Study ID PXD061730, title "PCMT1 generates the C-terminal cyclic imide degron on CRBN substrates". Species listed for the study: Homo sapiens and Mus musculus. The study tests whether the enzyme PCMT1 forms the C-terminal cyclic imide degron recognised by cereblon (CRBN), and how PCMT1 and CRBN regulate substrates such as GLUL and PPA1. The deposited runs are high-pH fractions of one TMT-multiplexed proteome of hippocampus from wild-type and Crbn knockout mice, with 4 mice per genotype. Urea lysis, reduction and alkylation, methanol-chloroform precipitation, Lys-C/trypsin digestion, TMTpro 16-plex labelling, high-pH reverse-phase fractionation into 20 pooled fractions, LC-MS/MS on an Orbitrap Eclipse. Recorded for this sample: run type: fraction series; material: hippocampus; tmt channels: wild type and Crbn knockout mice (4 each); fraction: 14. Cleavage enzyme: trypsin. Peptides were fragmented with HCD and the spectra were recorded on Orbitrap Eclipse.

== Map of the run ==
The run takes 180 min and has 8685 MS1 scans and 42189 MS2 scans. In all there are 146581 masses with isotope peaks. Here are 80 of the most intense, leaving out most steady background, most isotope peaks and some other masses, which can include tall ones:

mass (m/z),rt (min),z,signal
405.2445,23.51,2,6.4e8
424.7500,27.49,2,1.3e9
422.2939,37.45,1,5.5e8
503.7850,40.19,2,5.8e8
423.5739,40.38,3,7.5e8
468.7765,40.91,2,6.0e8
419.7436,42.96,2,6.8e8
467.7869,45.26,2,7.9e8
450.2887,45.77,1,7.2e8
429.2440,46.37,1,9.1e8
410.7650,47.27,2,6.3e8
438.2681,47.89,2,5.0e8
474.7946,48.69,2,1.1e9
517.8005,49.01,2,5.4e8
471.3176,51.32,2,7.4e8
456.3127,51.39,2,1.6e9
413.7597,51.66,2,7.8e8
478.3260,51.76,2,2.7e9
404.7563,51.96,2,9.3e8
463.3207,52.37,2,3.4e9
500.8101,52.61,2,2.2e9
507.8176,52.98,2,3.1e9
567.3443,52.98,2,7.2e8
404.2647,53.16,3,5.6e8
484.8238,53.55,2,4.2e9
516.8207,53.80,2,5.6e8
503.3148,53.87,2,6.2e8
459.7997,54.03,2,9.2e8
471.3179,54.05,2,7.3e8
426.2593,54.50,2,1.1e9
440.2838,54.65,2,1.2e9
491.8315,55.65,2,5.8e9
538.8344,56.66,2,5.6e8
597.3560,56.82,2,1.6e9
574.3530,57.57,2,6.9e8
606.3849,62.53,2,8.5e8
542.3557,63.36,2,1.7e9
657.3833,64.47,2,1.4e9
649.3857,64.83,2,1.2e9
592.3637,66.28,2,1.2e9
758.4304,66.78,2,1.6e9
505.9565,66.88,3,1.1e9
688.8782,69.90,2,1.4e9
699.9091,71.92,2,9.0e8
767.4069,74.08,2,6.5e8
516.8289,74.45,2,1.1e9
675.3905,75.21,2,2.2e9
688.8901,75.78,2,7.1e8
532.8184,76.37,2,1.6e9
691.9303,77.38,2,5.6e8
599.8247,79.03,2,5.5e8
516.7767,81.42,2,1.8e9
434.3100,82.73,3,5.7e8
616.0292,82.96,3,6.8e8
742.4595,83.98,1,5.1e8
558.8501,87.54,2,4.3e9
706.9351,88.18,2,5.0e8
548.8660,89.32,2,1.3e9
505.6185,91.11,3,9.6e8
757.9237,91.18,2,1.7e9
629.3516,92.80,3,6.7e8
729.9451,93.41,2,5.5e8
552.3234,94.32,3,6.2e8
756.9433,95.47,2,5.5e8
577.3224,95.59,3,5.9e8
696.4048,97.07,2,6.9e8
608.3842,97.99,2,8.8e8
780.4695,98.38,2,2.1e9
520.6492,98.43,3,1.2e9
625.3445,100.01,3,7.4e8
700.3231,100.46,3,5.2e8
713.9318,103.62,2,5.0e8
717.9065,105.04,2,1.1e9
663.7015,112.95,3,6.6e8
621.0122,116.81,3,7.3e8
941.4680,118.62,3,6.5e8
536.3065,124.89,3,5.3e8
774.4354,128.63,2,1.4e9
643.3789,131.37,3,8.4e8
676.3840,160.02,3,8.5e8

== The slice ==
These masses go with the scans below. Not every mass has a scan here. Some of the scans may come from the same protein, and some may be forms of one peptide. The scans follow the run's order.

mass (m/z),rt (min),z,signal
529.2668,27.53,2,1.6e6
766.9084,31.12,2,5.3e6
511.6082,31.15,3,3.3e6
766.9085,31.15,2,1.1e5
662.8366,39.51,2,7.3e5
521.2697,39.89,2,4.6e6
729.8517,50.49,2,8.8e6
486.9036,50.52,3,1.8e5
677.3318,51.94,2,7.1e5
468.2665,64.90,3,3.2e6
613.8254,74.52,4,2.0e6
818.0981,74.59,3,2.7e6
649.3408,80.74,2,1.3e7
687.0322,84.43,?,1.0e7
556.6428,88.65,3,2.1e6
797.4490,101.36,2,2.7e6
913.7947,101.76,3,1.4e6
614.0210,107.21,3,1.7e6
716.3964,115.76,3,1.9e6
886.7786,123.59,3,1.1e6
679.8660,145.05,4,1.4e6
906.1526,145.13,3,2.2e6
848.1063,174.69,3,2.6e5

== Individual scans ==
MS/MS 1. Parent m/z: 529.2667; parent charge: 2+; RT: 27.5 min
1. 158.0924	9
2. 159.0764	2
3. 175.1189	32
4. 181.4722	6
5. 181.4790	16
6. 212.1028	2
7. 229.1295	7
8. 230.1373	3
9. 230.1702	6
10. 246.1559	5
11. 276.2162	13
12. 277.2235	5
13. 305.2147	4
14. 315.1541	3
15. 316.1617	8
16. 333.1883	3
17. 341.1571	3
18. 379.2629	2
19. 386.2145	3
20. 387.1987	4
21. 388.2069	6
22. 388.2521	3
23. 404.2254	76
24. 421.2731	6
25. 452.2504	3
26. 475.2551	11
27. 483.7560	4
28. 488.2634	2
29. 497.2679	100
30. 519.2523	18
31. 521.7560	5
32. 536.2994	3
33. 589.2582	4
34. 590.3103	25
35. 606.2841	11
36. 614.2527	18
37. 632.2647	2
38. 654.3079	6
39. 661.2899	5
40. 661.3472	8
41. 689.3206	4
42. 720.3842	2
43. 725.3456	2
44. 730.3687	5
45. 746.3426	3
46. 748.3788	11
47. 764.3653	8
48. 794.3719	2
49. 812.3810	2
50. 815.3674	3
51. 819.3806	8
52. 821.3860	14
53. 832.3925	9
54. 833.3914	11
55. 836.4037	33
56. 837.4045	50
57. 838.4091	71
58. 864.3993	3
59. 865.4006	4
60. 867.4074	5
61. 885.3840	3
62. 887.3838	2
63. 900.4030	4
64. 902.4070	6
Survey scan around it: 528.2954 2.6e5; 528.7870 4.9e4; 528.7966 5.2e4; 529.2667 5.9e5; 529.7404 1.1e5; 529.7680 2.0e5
Likeliest peptide: [TMTpro]-M[Oxidation]SDASAR [high]
Protein: Brain-enriched guanylate kinase-associated protein (Begain, Q68EF6)
Matched peaks: 158.09 -> y1-NH3, 175.12 -> y1, 229.13 -> y2-NH3, 246.16 -> y2, 305.21 -> cleaved tag, 316.16 -> y3-NH3, 333.19 -> y3, 386.21 -> y4-H2O, 387.20 -> y4-NH3, 404.23 -> y4, 452.25 -> b1, 497.27 -> precursor-CH4SO++, 519.25 -> y5, 589.26 -> y6-NH3, 590.31 -> b3-CH4SO, 606.28 -> y6, 654.31 -> b3, 661.35 -> b4-CH4SO, 725.35 -> b4, 748.38 -> b5-CH4SO, 794.37 -> b5-H2O, 812.38 -> b5, 865.40 -> b6-H2O

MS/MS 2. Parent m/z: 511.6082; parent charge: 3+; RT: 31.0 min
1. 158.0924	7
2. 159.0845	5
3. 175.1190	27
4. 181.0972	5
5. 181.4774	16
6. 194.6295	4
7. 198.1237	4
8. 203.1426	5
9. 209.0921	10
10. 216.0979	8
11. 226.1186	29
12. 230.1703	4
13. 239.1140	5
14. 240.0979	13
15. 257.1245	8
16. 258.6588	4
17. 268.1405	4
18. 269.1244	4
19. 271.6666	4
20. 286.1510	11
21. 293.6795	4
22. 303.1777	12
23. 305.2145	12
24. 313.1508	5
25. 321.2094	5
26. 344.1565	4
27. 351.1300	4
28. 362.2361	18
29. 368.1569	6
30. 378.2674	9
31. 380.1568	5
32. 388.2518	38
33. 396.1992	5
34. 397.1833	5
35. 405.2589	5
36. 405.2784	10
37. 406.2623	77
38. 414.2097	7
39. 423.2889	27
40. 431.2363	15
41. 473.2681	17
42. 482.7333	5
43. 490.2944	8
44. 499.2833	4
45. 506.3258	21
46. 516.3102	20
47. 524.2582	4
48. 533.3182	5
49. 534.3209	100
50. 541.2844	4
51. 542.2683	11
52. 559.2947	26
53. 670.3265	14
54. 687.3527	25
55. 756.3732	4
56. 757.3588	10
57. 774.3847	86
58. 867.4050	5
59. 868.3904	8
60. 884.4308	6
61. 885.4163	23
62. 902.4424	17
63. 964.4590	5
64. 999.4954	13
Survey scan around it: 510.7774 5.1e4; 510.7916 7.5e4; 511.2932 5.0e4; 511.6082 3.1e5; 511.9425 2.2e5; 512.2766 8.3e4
Likeliest peptide: [TMTpro]-TQPQSQQQQR [high]
Protein: Cytoplasmic polyadenylation element-binding protein 3 (Cpeb3, Q7TN99)
Matched peaks: 158.09 -> y1-NH3, 175.12 -> y1, 198.12 -> int QP-CO, 216.10 -> int QS, 226.12 -> int QP, 257.12 -> int QQ, 286.15 -> y2-NH3, 303.18 -> y2, 305.21 -> cleaved tag, 313.15 -> int PQS, 344.16 -> int QSQ, 378.27 -> a1, 406.26 -> b1, 414.21 -> y3-NH3, 431.24 -> y3, 506.33 -> a2, 516.31 -> b2-H2O, 534.32 -> b2, 541.28 -> y4-H2O, 542.27 -> y4-NH3, 559.29 -> y4, 670.33 -> y5-NH3, 687.35 -> y5, 756.37 -> y6-H2O, 757.36 -> y6-NH3, 774.38 -> y6, 884.43 -> y7-H2O, 885.42 -> y7-NH3, 902.44 -> y7, 999.50 -> y8

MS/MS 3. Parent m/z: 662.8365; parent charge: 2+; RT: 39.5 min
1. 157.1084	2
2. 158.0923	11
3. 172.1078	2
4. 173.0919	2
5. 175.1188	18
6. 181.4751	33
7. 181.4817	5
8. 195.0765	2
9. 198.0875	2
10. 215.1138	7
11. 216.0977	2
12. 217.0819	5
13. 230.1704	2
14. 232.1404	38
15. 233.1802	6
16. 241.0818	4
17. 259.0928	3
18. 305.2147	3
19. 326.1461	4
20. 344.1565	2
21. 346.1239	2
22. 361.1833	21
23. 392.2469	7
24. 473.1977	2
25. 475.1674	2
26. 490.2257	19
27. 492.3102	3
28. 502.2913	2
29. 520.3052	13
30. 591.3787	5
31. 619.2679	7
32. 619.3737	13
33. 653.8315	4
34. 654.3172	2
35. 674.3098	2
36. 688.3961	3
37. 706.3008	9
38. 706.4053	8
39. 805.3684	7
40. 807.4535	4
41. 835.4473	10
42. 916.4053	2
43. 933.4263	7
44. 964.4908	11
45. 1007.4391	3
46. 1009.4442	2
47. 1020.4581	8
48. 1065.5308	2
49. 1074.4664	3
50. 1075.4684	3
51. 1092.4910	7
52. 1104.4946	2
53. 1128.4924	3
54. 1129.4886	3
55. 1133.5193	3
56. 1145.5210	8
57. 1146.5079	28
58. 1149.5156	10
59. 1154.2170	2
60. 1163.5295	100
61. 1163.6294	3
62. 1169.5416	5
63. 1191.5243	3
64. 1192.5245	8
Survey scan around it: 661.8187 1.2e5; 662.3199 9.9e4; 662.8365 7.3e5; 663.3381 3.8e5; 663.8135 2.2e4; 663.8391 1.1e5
Likeliest peptide: [TMTpro]-SQVSEEEGR [high]
Protein: Protein 4.1 (Epb41, P48193)
Matched peaks: 157.11 -> y1-H2O, 158.09 -> y1-NH3, 175.12 -> y1, 215.11 -> y2-NH3, 217.08 -> int SE, 232.14 -> y2, 241.08 -> int EE-H2O, 259.09 -> int EE, 305.21 -> cleaved tag, 344.16 -> y3-NH3, 346.12 -> int SEE, 361.18 -> y3, 392.25 -> b1, 473.20 -> y4-NH3, 475.17 -> int SEEE, 490.23 -> y4, 492.31 -> a2, 502.29 -> b2-H2O, 520.31 -> b2, 591.38 -> a3, 619.27 -> y5, 619.37 -> b3, 653.83 -> precursor-H2O++, 654.32 -> precursor-NH3++, 688.40 -> b4-H2O, 706.30 -> y6, 706.41 -> b4, 805.37 -> y7, 807.45 -> a5, 835.45 -> b5, 916.41 -> y8-NH3, 933.43 -> y8, 964.49 -> b6, 1133.52 -> b8-NH3

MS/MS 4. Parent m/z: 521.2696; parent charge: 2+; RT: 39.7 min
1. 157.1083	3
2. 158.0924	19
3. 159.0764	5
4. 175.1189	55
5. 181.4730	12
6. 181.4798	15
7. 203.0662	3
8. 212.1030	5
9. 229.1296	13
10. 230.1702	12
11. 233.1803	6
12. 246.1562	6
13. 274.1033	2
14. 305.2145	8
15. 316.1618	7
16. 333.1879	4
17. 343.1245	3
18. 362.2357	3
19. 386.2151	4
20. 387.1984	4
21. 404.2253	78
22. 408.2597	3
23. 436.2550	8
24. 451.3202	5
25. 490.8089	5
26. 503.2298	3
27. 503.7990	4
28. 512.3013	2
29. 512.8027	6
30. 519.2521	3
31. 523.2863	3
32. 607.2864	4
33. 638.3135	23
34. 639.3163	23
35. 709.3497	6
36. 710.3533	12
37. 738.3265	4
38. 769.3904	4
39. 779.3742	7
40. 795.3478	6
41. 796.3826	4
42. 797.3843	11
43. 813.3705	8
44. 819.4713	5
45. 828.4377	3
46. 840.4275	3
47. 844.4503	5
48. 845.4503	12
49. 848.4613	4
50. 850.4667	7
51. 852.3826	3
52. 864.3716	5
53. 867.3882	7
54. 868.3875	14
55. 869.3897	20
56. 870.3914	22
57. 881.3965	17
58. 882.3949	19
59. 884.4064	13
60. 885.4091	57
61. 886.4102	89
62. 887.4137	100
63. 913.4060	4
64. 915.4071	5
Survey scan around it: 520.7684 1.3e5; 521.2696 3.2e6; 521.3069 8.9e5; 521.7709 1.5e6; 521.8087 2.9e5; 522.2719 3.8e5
Compared with scan 1, the neutral mass is about 15.99 Da lighter. Recurring here: that scan's y1, y2, y3, y4 and y5. Moved by the same mass: that scan's b1 to 436.26, b3 to 638.31, b4 to 709.35, b5 to 796.38.
Likeliest peptide: [TMTpro]-MSDASAR [high]
Protein: Brain-enriched guanylate kinase-associated protein (Begain, Q68EF6)
Matched peaks: 157.11 -> y1-H2O, 158.09 -> y1-NH3, 175.12 -> y1, 229.13 -> y2-NH3, 246.16 -> y2, 274.10 -> int SDA, 305.21 -> cleaved tag, 316.16 -> y3-NH3, 333.19 -> y3, 386.22 -> y4-H2O, 387.20 -> y4-NH3, 404.23 -> y4, 408.26 -> a1, 436.26 -> b1, 519.25 -> y5, 523.29 -> b2, 638.31 -> b3, 709.35 -> b4, 796.38 -> b5

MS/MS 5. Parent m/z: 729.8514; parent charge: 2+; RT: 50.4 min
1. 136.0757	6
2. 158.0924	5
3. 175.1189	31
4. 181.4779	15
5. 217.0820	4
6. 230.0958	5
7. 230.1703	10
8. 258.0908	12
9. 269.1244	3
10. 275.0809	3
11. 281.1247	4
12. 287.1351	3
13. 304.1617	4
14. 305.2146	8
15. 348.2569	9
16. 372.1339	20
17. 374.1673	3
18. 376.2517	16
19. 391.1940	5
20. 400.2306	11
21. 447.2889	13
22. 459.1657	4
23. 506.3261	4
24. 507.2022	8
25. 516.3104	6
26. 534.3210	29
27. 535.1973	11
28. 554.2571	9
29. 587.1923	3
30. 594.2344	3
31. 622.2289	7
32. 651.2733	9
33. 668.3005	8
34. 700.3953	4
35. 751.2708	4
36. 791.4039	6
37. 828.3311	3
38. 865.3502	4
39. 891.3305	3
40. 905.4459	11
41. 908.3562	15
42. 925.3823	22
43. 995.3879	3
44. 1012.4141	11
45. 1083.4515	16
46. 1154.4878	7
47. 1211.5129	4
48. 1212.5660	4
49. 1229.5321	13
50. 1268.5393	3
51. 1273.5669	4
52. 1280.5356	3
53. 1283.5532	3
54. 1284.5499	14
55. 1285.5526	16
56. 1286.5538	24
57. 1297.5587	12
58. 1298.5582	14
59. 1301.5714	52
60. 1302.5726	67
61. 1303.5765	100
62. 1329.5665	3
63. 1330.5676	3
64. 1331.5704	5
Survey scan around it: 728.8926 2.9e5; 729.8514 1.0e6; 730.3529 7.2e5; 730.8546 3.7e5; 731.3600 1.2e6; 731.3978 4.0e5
Likeliest peptide: [TMTpro]-AASPC[Carbamidomethyl]NYSER [high]
Protein: Brain-enriched guanylate kinase-associated protein (Begain, Q68EF6)
Matched peaks: 136.08 -> imm Y, 158.09 -> y1-NH3, 175.12 -> y1, 287.14 -> y2-NH3, 304.16 -> y2, 305.21 -> cleaved tag, 348.26 -> a1, 372.13 -> int PC[Carbamidomethyl]N, 374.17 -> y3-NH3, 376.25 -> b1, 391.19 -> y3, 447.29 -> b2, 459.17 -> int SPC[Carbamidomethyl]N, 506.33 -> a3, 516.31 -> b3-H2O, 534.32 -> b3, 535.20 -> int PC[Carbamidomethyl]NY, 554.26 -> y4, 622.23 -> int PC[Carbamidomethyl]NYS, 651.27 -> y5-NH3, 668.30 -> y5, 751.27 -> int PC[Carbamidomethyl]NYSE, 791.40 -> b5, 828.33 -> y6, 905.45 -> b6, 908.36 -> y7-NH3, 925.38 -> y7, 995.39 -> y8-NH3, 1012.41 -> y8, 1083.45 -> y9

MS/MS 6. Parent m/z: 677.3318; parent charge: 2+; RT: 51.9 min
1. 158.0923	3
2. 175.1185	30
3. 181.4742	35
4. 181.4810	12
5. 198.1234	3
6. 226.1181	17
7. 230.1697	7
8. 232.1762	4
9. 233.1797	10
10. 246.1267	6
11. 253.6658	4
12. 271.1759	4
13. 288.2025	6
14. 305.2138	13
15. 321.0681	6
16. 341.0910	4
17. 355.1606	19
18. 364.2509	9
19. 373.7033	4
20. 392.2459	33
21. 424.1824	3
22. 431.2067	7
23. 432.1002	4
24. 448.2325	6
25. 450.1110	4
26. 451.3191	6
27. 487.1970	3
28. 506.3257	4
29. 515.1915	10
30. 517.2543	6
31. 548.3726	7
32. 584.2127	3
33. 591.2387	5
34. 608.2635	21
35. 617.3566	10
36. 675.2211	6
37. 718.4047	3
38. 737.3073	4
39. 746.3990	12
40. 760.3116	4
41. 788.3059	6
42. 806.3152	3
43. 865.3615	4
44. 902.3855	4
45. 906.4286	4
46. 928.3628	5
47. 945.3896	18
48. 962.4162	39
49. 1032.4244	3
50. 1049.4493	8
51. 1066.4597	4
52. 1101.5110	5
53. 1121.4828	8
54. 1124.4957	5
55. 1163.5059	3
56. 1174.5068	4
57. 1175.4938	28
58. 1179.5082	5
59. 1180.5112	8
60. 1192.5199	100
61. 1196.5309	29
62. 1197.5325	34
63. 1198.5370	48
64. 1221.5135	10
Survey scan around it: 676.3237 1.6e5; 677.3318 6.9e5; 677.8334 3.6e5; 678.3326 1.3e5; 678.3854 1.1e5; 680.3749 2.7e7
Likeliest peptide: [TMTpro]-SPQEC[Carbamidomethyl]C[Carbamidomethyl]LR [high]
Protein: Autophagy-related protein 2 homolog B (Atg2b, Q80XK6)
Matched peaks: 158.09 -> y1-NH3, 175.12 -> y1, 271.18 -> y2-NH3, 288.20 -> y2, 305.21 -> cleaved tag, 355.16 -> int PQE, 364.25 -> a1, 392.25 -> b1, 424.18 -> y6-H2O++, 431.21 -> y3-NH3, 432.10 -> int EC[Carbamidomethyl]C[Carbamidomethyl]-H2O, 448.23 -> y3, 450.11 -> int EC[Carbamidomethyl]C[Carbamidomethyl], 515.19 -> int PQEC[Carbamidomethyl], 591.24 -> y4-NH3, 608.26 -> y4, 617.36 -> b3, 675.22 -> int PQEC[Carbamidomethyl]C[Carbamidomethyl], 718.40 -> a4, 737.31 -> y5, 746.40 -> b4, 788.31 -> int PQEC[Carbamidomethyl]C[Carbamidomethyl]L, 865.36 -> y6, 906.43 -> b5, 945.39 -> y7-NH3, 962.42 -> y7, 1066.46 -> b6

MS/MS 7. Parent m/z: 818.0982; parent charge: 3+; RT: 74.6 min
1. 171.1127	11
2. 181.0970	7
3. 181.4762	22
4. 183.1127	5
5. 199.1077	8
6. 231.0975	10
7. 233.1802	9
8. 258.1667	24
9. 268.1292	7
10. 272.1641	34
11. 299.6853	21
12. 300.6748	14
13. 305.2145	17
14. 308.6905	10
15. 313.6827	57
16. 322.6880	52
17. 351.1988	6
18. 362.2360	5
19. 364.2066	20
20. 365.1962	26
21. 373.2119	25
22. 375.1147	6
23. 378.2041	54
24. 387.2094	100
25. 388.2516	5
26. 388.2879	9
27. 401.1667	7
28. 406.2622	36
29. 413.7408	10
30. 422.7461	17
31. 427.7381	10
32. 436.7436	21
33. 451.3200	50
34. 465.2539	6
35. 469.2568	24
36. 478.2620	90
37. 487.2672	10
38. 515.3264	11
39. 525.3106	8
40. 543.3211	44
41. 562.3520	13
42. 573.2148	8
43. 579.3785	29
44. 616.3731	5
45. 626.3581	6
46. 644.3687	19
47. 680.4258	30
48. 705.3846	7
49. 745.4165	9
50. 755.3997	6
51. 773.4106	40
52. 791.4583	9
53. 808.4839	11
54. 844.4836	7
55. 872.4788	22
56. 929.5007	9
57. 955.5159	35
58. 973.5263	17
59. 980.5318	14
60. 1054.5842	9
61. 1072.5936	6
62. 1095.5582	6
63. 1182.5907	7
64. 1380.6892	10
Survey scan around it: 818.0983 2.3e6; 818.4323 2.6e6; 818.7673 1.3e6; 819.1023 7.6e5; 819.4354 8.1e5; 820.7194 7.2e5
Likeliest peptide: [TMTpro]-THTEVTVPTSN[Deamidated]GDQTQK[TMTpro] [high]
Protein: Protein 4.1 (Epb41, P48193)
Matched peaks: 171.11 -> int PT-CO, 181.10 -> int PT-H2O, 199.11 -> int PT, 231.10 -> int TE, 272.16 -> b2++, 305.21 -> cleaved tag, 313.68 -> b3-H2O++, 322.69 -> b3++, 375.11 -> int SN[Deamidated]GD, 378.20 -> b4-H2O++, 387.21 -> b4++, 401.17 -> int PTSN[Deamidated], 406.26 -> b1, 427.74 -> b5-H2O++, 436.74 -> b5++, 451.32 -> y1, 478.26 -> b6-H2O++, 487.27 -> b6++, 515.33 -> a2, 525.31 -> b2-H2O, 543.32 -> b2, 562.35 -> y2-NH3, 573.21 -> int PTSN[Deamidated]GD, 579.38 -> y2, 616.37 -> a3, 626.36 -> b3-H2O, 644.37 -> b3, 680.43 -> y3, 745.42 -> a4, 755.40 -> b4-H2O, 773.41 -> b4, 791.46 -> y4-NH3, 808.48 -> y4, 844.48 -> a5, 872.48 -> b5, 955.52 -> b6-H2O, 973.53 -> b6, 980.53 -> y6, 1054.58 -> b7-H2O, 1072.59 -> b7, 1095.56 -> y7, 1182.59 -> y8, 1380.69 -> y10

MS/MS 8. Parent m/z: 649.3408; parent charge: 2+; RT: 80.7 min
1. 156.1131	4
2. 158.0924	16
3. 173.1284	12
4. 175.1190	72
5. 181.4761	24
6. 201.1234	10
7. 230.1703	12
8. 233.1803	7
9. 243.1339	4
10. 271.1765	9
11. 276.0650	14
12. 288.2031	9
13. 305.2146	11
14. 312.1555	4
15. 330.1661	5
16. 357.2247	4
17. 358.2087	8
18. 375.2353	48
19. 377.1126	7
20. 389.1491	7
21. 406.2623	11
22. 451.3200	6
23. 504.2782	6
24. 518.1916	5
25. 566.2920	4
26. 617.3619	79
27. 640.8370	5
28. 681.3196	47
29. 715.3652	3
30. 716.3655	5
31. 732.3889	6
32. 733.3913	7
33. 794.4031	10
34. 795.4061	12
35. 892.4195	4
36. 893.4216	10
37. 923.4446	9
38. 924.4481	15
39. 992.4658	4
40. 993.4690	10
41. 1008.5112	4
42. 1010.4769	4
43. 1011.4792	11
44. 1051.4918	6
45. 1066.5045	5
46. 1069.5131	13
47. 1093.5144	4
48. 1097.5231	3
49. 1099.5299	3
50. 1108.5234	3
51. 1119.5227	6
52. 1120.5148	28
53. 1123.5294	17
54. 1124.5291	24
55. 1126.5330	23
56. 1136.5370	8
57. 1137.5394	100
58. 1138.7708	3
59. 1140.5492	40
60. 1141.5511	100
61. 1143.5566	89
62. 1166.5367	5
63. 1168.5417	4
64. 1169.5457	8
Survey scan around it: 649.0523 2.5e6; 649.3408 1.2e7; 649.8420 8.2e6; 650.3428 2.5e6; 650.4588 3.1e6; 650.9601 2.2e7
Likeliest peptide: [TMTpro]-M[Oxidation]NDLESIR [low]; alternatively [TMTpro]-M[Oxidation]NDLSEIR [very low]
Matched peaks under the best match: 158.09 -> y1-NH3, 175.12 -> y1, 271.18 -> y2-NH3, 288.20 -> y2, 305.21 -> cleaved tag, 312.16 -> int LES-H2O, 330.17 -> int LES, 357.22 -> y3-H2O, 358.21 -> y3-NH3, 375.24 -> y3, 504.28 -> y4, 566.29 -> b2, 617.36 -> y5, 681.32 -> b3, 715.37 -> y6-NH3, 732.39 -> y6, 794.40 -> b4, 923.44 -> b5, 992.47 -> b6-H2O, 1010.48 -> b6

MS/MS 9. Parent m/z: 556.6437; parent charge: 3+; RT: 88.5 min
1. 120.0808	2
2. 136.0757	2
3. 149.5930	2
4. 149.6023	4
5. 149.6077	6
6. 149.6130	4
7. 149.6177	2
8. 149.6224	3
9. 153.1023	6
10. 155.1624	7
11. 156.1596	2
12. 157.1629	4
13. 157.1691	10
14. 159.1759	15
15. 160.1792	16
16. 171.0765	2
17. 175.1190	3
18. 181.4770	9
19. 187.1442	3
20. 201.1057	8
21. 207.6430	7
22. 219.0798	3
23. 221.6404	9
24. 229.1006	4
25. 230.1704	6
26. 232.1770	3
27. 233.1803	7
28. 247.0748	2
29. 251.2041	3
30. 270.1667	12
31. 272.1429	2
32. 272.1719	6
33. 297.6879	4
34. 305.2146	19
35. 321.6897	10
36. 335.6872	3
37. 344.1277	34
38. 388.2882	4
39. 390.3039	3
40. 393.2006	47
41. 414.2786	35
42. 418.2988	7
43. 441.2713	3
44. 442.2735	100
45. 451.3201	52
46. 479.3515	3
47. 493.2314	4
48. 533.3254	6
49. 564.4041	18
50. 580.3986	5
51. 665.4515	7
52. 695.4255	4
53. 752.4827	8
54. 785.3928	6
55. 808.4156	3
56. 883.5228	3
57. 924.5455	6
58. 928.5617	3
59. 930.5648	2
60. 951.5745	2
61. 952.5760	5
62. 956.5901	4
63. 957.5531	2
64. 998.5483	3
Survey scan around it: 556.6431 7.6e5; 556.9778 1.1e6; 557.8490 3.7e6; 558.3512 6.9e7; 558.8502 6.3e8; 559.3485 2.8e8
Likeliest peptide: [TMTpro]-HPMDMSTIK[TMTpro] [high]
Protein: Bromodomain-containing protein 4 (Brd4, Q9ESU6)
Matched peaks: 201.11 -> int PM-CO, 219.08 -> int MS, 221.64 -> b1++, 229.10 -> int PM, 247.07 -> int MD, 270.17 -> b2++, 305.21 -> cleaved tag, 335.69 -> b3++, 344.13 -> int PMD, 393.20 -> b4++, 414.28 -> a1, 442.27 -> b1, 451.32 -> y1, 493.23 -> b6-H2O++, 564.40 -> y2, 665.45 -> y3, 752.48 -> y4, 785.39 -> b4, 883.52 -> y5, 998.55 -> y6

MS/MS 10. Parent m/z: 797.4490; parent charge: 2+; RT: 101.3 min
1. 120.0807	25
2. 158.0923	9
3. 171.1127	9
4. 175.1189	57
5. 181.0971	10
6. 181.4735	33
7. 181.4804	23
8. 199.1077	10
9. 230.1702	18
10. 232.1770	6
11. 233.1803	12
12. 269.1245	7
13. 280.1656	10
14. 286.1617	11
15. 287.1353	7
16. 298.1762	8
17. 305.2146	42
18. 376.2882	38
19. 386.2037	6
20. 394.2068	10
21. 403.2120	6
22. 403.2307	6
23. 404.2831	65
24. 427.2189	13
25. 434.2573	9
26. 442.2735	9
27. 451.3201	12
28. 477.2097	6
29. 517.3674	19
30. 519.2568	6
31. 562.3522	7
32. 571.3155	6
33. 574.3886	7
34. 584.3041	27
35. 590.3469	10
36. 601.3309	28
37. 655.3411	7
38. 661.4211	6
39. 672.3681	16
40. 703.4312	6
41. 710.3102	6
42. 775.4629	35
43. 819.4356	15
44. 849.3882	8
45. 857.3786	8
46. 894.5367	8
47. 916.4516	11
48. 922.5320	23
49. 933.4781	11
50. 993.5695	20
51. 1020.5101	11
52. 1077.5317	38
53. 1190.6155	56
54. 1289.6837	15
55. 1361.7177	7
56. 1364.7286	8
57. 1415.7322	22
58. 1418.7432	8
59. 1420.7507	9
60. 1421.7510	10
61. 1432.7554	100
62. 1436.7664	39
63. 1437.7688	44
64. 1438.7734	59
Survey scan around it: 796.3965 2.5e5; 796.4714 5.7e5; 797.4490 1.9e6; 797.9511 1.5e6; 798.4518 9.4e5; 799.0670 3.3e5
Likeliest peptide: [TMTpro]-VIGSNFAPTVER [high]
Protein: Gamma-tubulin complex component 3 (Tubgcp3, P58854)
Matched peaks: 120.08 -> imm F, 158.09 -> y1-NH3, 171.11 -> int IG, 175.12 -> y1, 181.10 -> int PT-H2O, 199.11 -> int PT, 280.17 -> int PTV-H2O, 287.14 -> y2-NH3, 298.18 -> int PTV, 305.21 -> cleaved tag, 376.29 -> a1, 386.20 -> y3-NH3, 403.23 -> y3, 404.28 -> b1, 427.22 -> int PTVE, 517.37 -> b2, 574.39 -> b3, 584.30 -> y5-NH3, 601.33 -> y5, 655.34 -> y6-NH3, 661.42 -> b4, 672.37 -> y6, 775.46 -> b5, 819.44 -> y7, 894.54 -> a6, 916.45 -> y8-NH3, 922.53 -> b6, 933.48 -> y8, 993.57 -> b7, 1020.51 -> y9, 1077.53 -> y10, 1190.62 -> y11

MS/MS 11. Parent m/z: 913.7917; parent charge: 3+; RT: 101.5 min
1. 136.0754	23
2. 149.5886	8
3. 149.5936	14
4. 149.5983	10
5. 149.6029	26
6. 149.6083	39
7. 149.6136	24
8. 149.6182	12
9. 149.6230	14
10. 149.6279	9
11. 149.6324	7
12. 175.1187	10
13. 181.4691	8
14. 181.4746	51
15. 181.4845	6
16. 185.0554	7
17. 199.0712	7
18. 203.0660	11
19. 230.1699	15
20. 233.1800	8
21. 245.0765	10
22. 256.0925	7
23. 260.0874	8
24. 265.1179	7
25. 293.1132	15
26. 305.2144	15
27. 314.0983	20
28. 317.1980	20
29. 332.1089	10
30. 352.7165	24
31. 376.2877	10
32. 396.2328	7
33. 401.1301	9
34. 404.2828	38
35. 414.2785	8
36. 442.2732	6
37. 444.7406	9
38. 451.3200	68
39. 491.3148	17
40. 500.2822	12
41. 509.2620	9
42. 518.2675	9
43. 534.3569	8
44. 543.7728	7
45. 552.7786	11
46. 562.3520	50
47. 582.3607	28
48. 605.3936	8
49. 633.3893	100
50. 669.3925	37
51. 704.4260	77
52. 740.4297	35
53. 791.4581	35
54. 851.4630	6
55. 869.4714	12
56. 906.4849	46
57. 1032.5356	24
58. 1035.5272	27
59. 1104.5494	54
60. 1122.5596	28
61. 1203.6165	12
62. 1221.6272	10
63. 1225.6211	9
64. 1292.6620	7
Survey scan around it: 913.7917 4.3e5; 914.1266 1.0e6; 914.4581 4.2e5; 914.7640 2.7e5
Likeliest peptide: [TMTpro]-VSAAASDESVAGDSGVYEASMK[TMTpro] [high]
Protein: Protein WWC2 (Wwc2, Q6NXJ0)
Matched peaks: 136.08 -> imm Y, 185.06 -> int SD-H2O, 203.07 -> int SD, 245.08 -> int DE, 260.09 -> int GDS, 265.12 -> int YE-CO, 293.11 -> int YE, 305.21 -> cleaved tag, 314.10 -> int SDE-H2O, 332.11 -> int SDE, 376.29 -> a1, 404.28 -> b1, 451.32 -> y1, 491.31 -> b2, 534.36 -> a3, 562.35 -> b3, 582.36 -> y2, 605.39 -> a4, 633.39 -> b4, 669.39 -> y3, 704.43 -> b5, 740.43 -> y4, 791.46 -> b6, 851.46 -> y5-H2O, 869.47 -> y5, 906.48 -> b7, 1032.54 -> y6, 1035.53 -> b8, 1104.55 -> b9-H2O, 1122.56 -> b9, 1203.62 -> b10-H2O, 1221.63 -> b10, 1292.66 -> b11

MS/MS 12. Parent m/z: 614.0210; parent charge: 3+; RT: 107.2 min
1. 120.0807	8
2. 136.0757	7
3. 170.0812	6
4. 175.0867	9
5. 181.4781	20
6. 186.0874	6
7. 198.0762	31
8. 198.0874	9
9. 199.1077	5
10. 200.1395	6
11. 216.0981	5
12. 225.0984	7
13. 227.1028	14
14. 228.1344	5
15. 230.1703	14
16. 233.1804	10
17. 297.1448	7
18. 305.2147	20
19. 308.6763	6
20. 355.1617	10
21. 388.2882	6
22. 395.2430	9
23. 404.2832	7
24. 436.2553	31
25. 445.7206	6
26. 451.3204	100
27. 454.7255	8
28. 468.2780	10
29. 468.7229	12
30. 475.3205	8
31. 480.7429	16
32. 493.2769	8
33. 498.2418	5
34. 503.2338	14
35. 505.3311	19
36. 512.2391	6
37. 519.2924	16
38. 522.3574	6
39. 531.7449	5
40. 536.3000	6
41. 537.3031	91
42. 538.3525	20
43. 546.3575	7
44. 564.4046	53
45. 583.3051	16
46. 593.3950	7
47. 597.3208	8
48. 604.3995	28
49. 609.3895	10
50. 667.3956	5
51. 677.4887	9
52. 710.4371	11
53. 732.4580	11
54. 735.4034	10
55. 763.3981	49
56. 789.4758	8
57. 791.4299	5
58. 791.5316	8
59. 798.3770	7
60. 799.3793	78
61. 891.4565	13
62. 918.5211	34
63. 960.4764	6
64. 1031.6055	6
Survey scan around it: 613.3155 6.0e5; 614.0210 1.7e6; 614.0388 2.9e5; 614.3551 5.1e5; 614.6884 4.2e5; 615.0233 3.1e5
Likeliest peptide: [TMTpro]-MTPEQSANLLK[TMTpro] [high]
Protein: Leucine carboxyl methyltransferase 1 (LCMT1, Q9UIC8, Homo sapiens)
Matched peaks: 305.21 -> cleaved tag, 355.16 -> int PEQ, 436.26 -> b1, 451.32 -> y1, 519.29 -> b2-H2O, 537.30 -> b2, 564.40 -> y2, 677.49 -> y3, 735.40 -> a4, 763.40 -> b4, 791.53 -> y4, 891.46 -> b5, 960.48 -> b6-H2O
Likely interfering peptide: [TMTpro]-SLVQGELVTASK[TMTpro] (3+), giving 505.33 -> b2, 538.35 -> y2, 604.40 -> b3, 609.39 -> y3, 710.44 -> y4, 732.46 -> b4, 789.48 -> b5, 918.52 -> b6, 1031.61 -> b7

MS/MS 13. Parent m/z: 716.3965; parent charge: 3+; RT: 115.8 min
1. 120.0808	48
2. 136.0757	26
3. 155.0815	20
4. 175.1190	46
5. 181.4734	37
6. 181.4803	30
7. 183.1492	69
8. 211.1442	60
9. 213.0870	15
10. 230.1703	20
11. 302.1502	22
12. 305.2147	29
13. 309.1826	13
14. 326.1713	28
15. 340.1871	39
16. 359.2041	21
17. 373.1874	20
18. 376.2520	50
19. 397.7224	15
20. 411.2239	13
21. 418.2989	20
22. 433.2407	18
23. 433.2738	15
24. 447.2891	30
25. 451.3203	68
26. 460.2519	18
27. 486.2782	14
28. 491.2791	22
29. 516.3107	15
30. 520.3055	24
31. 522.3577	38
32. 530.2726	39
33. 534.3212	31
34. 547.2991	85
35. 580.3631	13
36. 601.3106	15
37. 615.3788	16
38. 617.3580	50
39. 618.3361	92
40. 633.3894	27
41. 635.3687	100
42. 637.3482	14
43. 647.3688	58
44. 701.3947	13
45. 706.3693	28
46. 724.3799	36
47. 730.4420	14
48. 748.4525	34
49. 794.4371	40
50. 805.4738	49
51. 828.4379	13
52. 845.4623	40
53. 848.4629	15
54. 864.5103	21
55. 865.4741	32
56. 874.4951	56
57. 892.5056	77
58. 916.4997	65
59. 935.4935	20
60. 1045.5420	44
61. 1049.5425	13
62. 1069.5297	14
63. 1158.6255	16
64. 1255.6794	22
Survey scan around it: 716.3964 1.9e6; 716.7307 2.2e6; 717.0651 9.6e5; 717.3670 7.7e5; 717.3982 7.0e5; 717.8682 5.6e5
Likeliest peptide: [TMTpro]-AASTLGSPLEAQVAPGFAR [high]
Protein: Brain-enriched guanylate kinase-associated protein (Begain, Q68EF6)
Matched peaks: 120.08 -> imm F, 155.08 -> int PG, 175.12 -> y1, 183.15 -> int PL-CO, 211.14 -> int PL, 302.15 -> int PGF, 305.21 -> cleaved tag, 340.19 -> int PLE, 359.20 -> y7++, 373.19 -> int APGF, 376.25 -> b1, 411.22 -> int PLEA, 447.29 -> b2, 516.31 -> b3-H2O, 530.27 -> y5-NH3, 534.32 -> b3, 547.30 -> y5, 601.31 -> y6-NH3, 617.36 -> b4-H2O, 618.34 -> y6, 635.37 -> b4, 730.44 -> b5-H2O, 748.45 -> b5, 805.47 -> b6, 828.44 -> y8-NH3, 845.46 -> y8, 864.51 -> a7, 874.50 -> b7-H2O, 892.51 -> b7, 916.50 -> y9, 1045.54 -> y10, 1158.63 -> y11, 1255.68 -> y12

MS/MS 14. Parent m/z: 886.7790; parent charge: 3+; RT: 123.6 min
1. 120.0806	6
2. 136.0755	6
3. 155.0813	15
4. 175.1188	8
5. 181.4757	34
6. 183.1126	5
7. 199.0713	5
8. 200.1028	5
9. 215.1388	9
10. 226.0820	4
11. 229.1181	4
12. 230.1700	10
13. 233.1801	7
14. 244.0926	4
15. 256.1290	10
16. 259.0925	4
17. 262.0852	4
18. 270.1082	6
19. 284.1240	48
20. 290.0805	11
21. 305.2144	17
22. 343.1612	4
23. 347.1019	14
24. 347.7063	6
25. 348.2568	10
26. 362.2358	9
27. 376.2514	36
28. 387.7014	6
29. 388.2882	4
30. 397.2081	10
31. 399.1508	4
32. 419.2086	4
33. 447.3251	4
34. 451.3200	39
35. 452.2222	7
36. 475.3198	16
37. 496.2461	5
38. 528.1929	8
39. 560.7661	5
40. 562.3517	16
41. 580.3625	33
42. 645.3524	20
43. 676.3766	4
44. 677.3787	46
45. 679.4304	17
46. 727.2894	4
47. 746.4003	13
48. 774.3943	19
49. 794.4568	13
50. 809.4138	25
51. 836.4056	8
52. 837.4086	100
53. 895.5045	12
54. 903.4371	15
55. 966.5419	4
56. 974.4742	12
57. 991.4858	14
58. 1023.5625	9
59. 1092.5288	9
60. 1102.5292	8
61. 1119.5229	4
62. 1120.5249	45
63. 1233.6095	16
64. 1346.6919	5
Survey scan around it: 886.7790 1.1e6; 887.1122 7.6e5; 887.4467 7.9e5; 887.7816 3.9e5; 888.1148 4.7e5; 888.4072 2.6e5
Likeliest peptide: [TMTpro]-GLSDC[Carbamidomethyl]PGELLC[Carbamidomethyl]EGATDVEK[TMTpro] [high]
Protein: Protein WWC2 (Wwc2, Q6NXJ0)
Matched peaks: 155.08 -> int PG, 229.12 -> int VE, 262.09 -> int C[Carbamidomethyl]E-CO, 284.12 -> int PGE, 290.08 -> int C[Carbamidomethyl]E, 305.21 -> cleaved tag, 347.10 -> int C[Carbamidomethyl]EG, 362.24 -> b1, 397.21 -> int PGEL, 447.33 -> a2, 451.32 -> y1, 475.32 -> b2, 562.35 -> b3, 580.36 -> y2, 677.38 -> b4, 679.43 -> y3, 794.46 -> y4, 809.41 -> a5, 837.41 -> b5, 895.50 -> y5, 966.54 -> y6, 991.49 -> b7, 1023.56 -> y7, 1092.53 -> a8, 1120.52 -> b8, 1233.61 -> b9, 1346.69 -> b10

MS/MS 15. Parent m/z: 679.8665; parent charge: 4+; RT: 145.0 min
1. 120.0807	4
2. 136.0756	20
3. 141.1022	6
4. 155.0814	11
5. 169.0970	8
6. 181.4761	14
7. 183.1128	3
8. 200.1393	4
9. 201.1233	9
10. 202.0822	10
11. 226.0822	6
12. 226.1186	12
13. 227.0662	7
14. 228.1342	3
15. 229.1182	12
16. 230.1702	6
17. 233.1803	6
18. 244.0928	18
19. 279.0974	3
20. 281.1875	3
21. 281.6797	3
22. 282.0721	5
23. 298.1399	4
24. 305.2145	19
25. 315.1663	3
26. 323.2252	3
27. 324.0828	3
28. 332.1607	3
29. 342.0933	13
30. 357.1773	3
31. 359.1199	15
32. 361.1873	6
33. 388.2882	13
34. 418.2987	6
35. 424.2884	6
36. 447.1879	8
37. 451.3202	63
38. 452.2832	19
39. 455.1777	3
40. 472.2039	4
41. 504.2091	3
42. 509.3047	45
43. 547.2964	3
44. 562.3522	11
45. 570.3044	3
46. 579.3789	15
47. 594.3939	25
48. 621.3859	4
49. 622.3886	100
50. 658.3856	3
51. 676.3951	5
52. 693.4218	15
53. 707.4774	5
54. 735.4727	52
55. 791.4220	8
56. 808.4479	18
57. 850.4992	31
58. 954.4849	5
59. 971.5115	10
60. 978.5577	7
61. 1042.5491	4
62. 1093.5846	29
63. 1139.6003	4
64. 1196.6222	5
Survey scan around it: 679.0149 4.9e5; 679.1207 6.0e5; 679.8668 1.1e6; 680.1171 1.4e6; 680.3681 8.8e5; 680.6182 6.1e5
Likeliest peptide: [TMTpro]-FGLLDQDLSNIGPAYDNQK[TMTpro] [high]
Protein: Set1/Ash2 histone methyltransferase complex subunit ASH2 (Ash2l, Q91X20)
Matched peaks: 120.08 -> imm F, 136.08 -> imm Y, 141.10 -> int PA-CO, 155.08 -> int GP, 169.10 -> int PA, 183.11 -> int LS-H2O, 200.14 -> int NI-CO, 201.12 -> int LS, 202.08 -> int SN, 226.12 -> int GPA, 228.13 -> int NI, 229.12 -> int LD, 244.09 -> int DQ, 279.10 -> int YD, 281.68 -> y2-NH3++, 305.21 -> cleaved tag, 315.17 -> int LSN, 332.16 -> int PAY, 357.18 -> int LDQ, 359.12 -> int DQD, 424.29 -> a1, 447.19 -> int PAYD, 451.32 -> y1, 452.28 -> b1, 472.20 -> int LDQD, 509.30 -> b2, 562.35 -> y2-NH3, 570.30 -> y7++, 579.38 -> y2, 594.39 -> a3, 622.39 -> b3, 676.40 -> y3-NH3, 693.42 -> y3, 707.48 -> a4, 735.47 -> b4, 791.42 -> y4-NH3, 808.45 -> y4, 850.50 -> b5, 954.48 -> y5-NH3, 971.51 -> y5, 978.56 -> b6, 1042.55 -> y6, 1093.58 -> b7, 1139.60 -> y7, 1196.62 -> y8

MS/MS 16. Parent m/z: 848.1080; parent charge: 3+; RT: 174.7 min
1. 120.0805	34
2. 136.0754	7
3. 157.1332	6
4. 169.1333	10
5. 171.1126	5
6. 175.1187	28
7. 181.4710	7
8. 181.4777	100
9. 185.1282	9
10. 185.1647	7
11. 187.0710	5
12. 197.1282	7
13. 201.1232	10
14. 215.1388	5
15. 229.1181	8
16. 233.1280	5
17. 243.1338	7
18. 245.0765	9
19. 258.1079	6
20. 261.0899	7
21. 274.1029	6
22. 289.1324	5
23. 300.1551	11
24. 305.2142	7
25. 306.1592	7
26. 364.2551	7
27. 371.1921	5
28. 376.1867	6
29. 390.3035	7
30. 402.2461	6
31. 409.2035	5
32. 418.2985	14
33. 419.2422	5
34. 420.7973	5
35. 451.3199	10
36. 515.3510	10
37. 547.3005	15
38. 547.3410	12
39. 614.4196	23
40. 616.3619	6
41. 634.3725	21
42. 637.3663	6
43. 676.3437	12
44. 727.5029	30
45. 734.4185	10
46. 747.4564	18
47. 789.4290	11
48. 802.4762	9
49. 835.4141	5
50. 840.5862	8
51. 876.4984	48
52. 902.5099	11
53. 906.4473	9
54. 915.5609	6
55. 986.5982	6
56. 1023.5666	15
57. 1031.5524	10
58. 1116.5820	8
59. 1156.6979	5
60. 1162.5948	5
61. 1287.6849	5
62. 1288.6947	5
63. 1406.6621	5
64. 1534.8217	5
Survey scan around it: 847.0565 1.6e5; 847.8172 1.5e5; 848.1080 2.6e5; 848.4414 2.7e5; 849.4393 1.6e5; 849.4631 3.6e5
Likeliest peptide: [TMTpro]-IESLEFLDEMELLEQLMR [high]
Protein: Leucine carboxyl methyltransferase 1 (LCMT1, Q9UIC8, Homo sapiens)
Matched peaks: 120.08 -> imm F, 175.12 -> y1, 289.13 -> y2-NH3, 305.21 -> cleaved tag, 306.16 -> y2, 371.19 -> int LEQ, 376.19 -> int FLD, 390.30 -> a1, 418.30 -> b1, 419.24 -> y3, 547.30 -> y4, 547.34 -> b2, 616.36 -> b3-H2O, 634.37 -> b3, 676.34 -> y5, 747.46 -> b4, 789.43 -> y6, 876.50 -> b5, 902.51 -> y7, 1023.57 -> b6, 1031.55 -> y8, 1162.59 -> y9, 1406.66 -> y11

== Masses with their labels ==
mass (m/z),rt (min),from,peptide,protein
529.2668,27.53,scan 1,[TMTpro]-M[Oxidation]SDASAR,Begain
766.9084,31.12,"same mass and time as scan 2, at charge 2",[TMTpro]-TQPQSQQQQR,Cpeb3
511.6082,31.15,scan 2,[TMTpro]-TQPQSQQQQR,Cpeb3
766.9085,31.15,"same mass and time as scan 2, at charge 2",[TMTpro]-TQPQSQQQQR,Cpeb3
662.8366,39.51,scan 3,[TMTpro]-SQVSEEEGR,Epb41
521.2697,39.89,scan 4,[TMTpro]-MSDASAR,Begain
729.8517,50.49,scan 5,[TMTpro]-AASPC[Carbamidomethyl]NYSER,Begain
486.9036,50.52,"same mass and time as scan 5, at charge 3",[TMTpro]-AASPC[Carbamidomethyl]NYSER,Begain
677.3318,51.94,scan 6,[TMTpro]-SPQEC[Carbamidomethyl]C[Carbamidomethyl]LR,Atg2b
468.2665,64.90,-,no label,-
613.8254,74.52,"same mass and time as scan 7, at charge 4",[TMTpro]-THTEVTVPTSN[Deamidated]GDQTQK[TMTpro],Epb41
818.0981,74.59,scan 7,[TMTpro]-THTEVTVPTSN[Deamidated]GDQTQK[TMTpro],Epb41
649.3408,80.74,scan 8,[TMTpro]-M[Oxidation]NDLESIR (uncertain),-
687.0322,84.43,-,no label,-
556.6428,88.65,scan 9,[TMTpro]-HPMDMSTIK[TMTpro],Brd4
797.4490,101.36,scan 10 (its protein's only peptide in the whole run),[TMTpro]-VIGSNFAPTVER,Tubgcp3 (rests on one peptide)
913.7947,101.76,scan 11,[TMTpro]-VSAAASDESVAGDSGVYEASMK[TMTpro],Wwc2
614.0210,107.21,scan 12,[TMTpro]-MTPEQSANLLK[TMTpro],LCMT1
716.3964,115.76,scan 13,[TMTpro]-AASTLGSPLEAQVAPGFAR,Begain
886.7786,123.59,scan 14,[TMTpro]-GLSDC[Carbamidomethyl]PGELLC[Carbamidomethyl]EGATDVEK[TMTpro],Wwc2
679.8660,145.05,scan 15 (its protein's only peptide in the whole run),[TMTpro]-FGLLDQDLSNIGPAYDNQK[TMTpro],Ash2l (rests on one peptide)
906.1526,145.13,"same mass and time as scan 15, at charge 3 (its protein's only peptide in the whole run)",[TMTpro]-FGLLDQDLSNIGPAYDNQK[TMTpro],Ash2l (rests on one peptide)
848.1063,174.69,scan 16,[TMTpro]-IESLEFLDEMELLEQLMR,LCMT1

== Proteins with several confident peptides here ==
- Scans 1, 4, 5 and 13: 3 peptides of Brain-enriched guanylate kinase-associated protein (Begain, Q68EF6). These scans cover residues 199-205, 351-369 and 439-448 of its 600 residues.
- Scans 3 and 7: 2 peptides of Protein 4.1 (Epb41, P48193). These scans cover residues 94-102 and 613-629 of its 858 residues.
- Scans 11 and 14: 2 peptides of Protein WWC2 (Wwc2, Q6NXJ0). These scans cover residues 621-639 and 657-678 of its 1187 residues.
- Scans 12 and 16: 2 peptides of Leucine carboxyl methyltransferase 1 (LCMT1, Q9UIC8, Homo sapiens). These scans cover residues 204-214 and 296-313 of its 334 residues.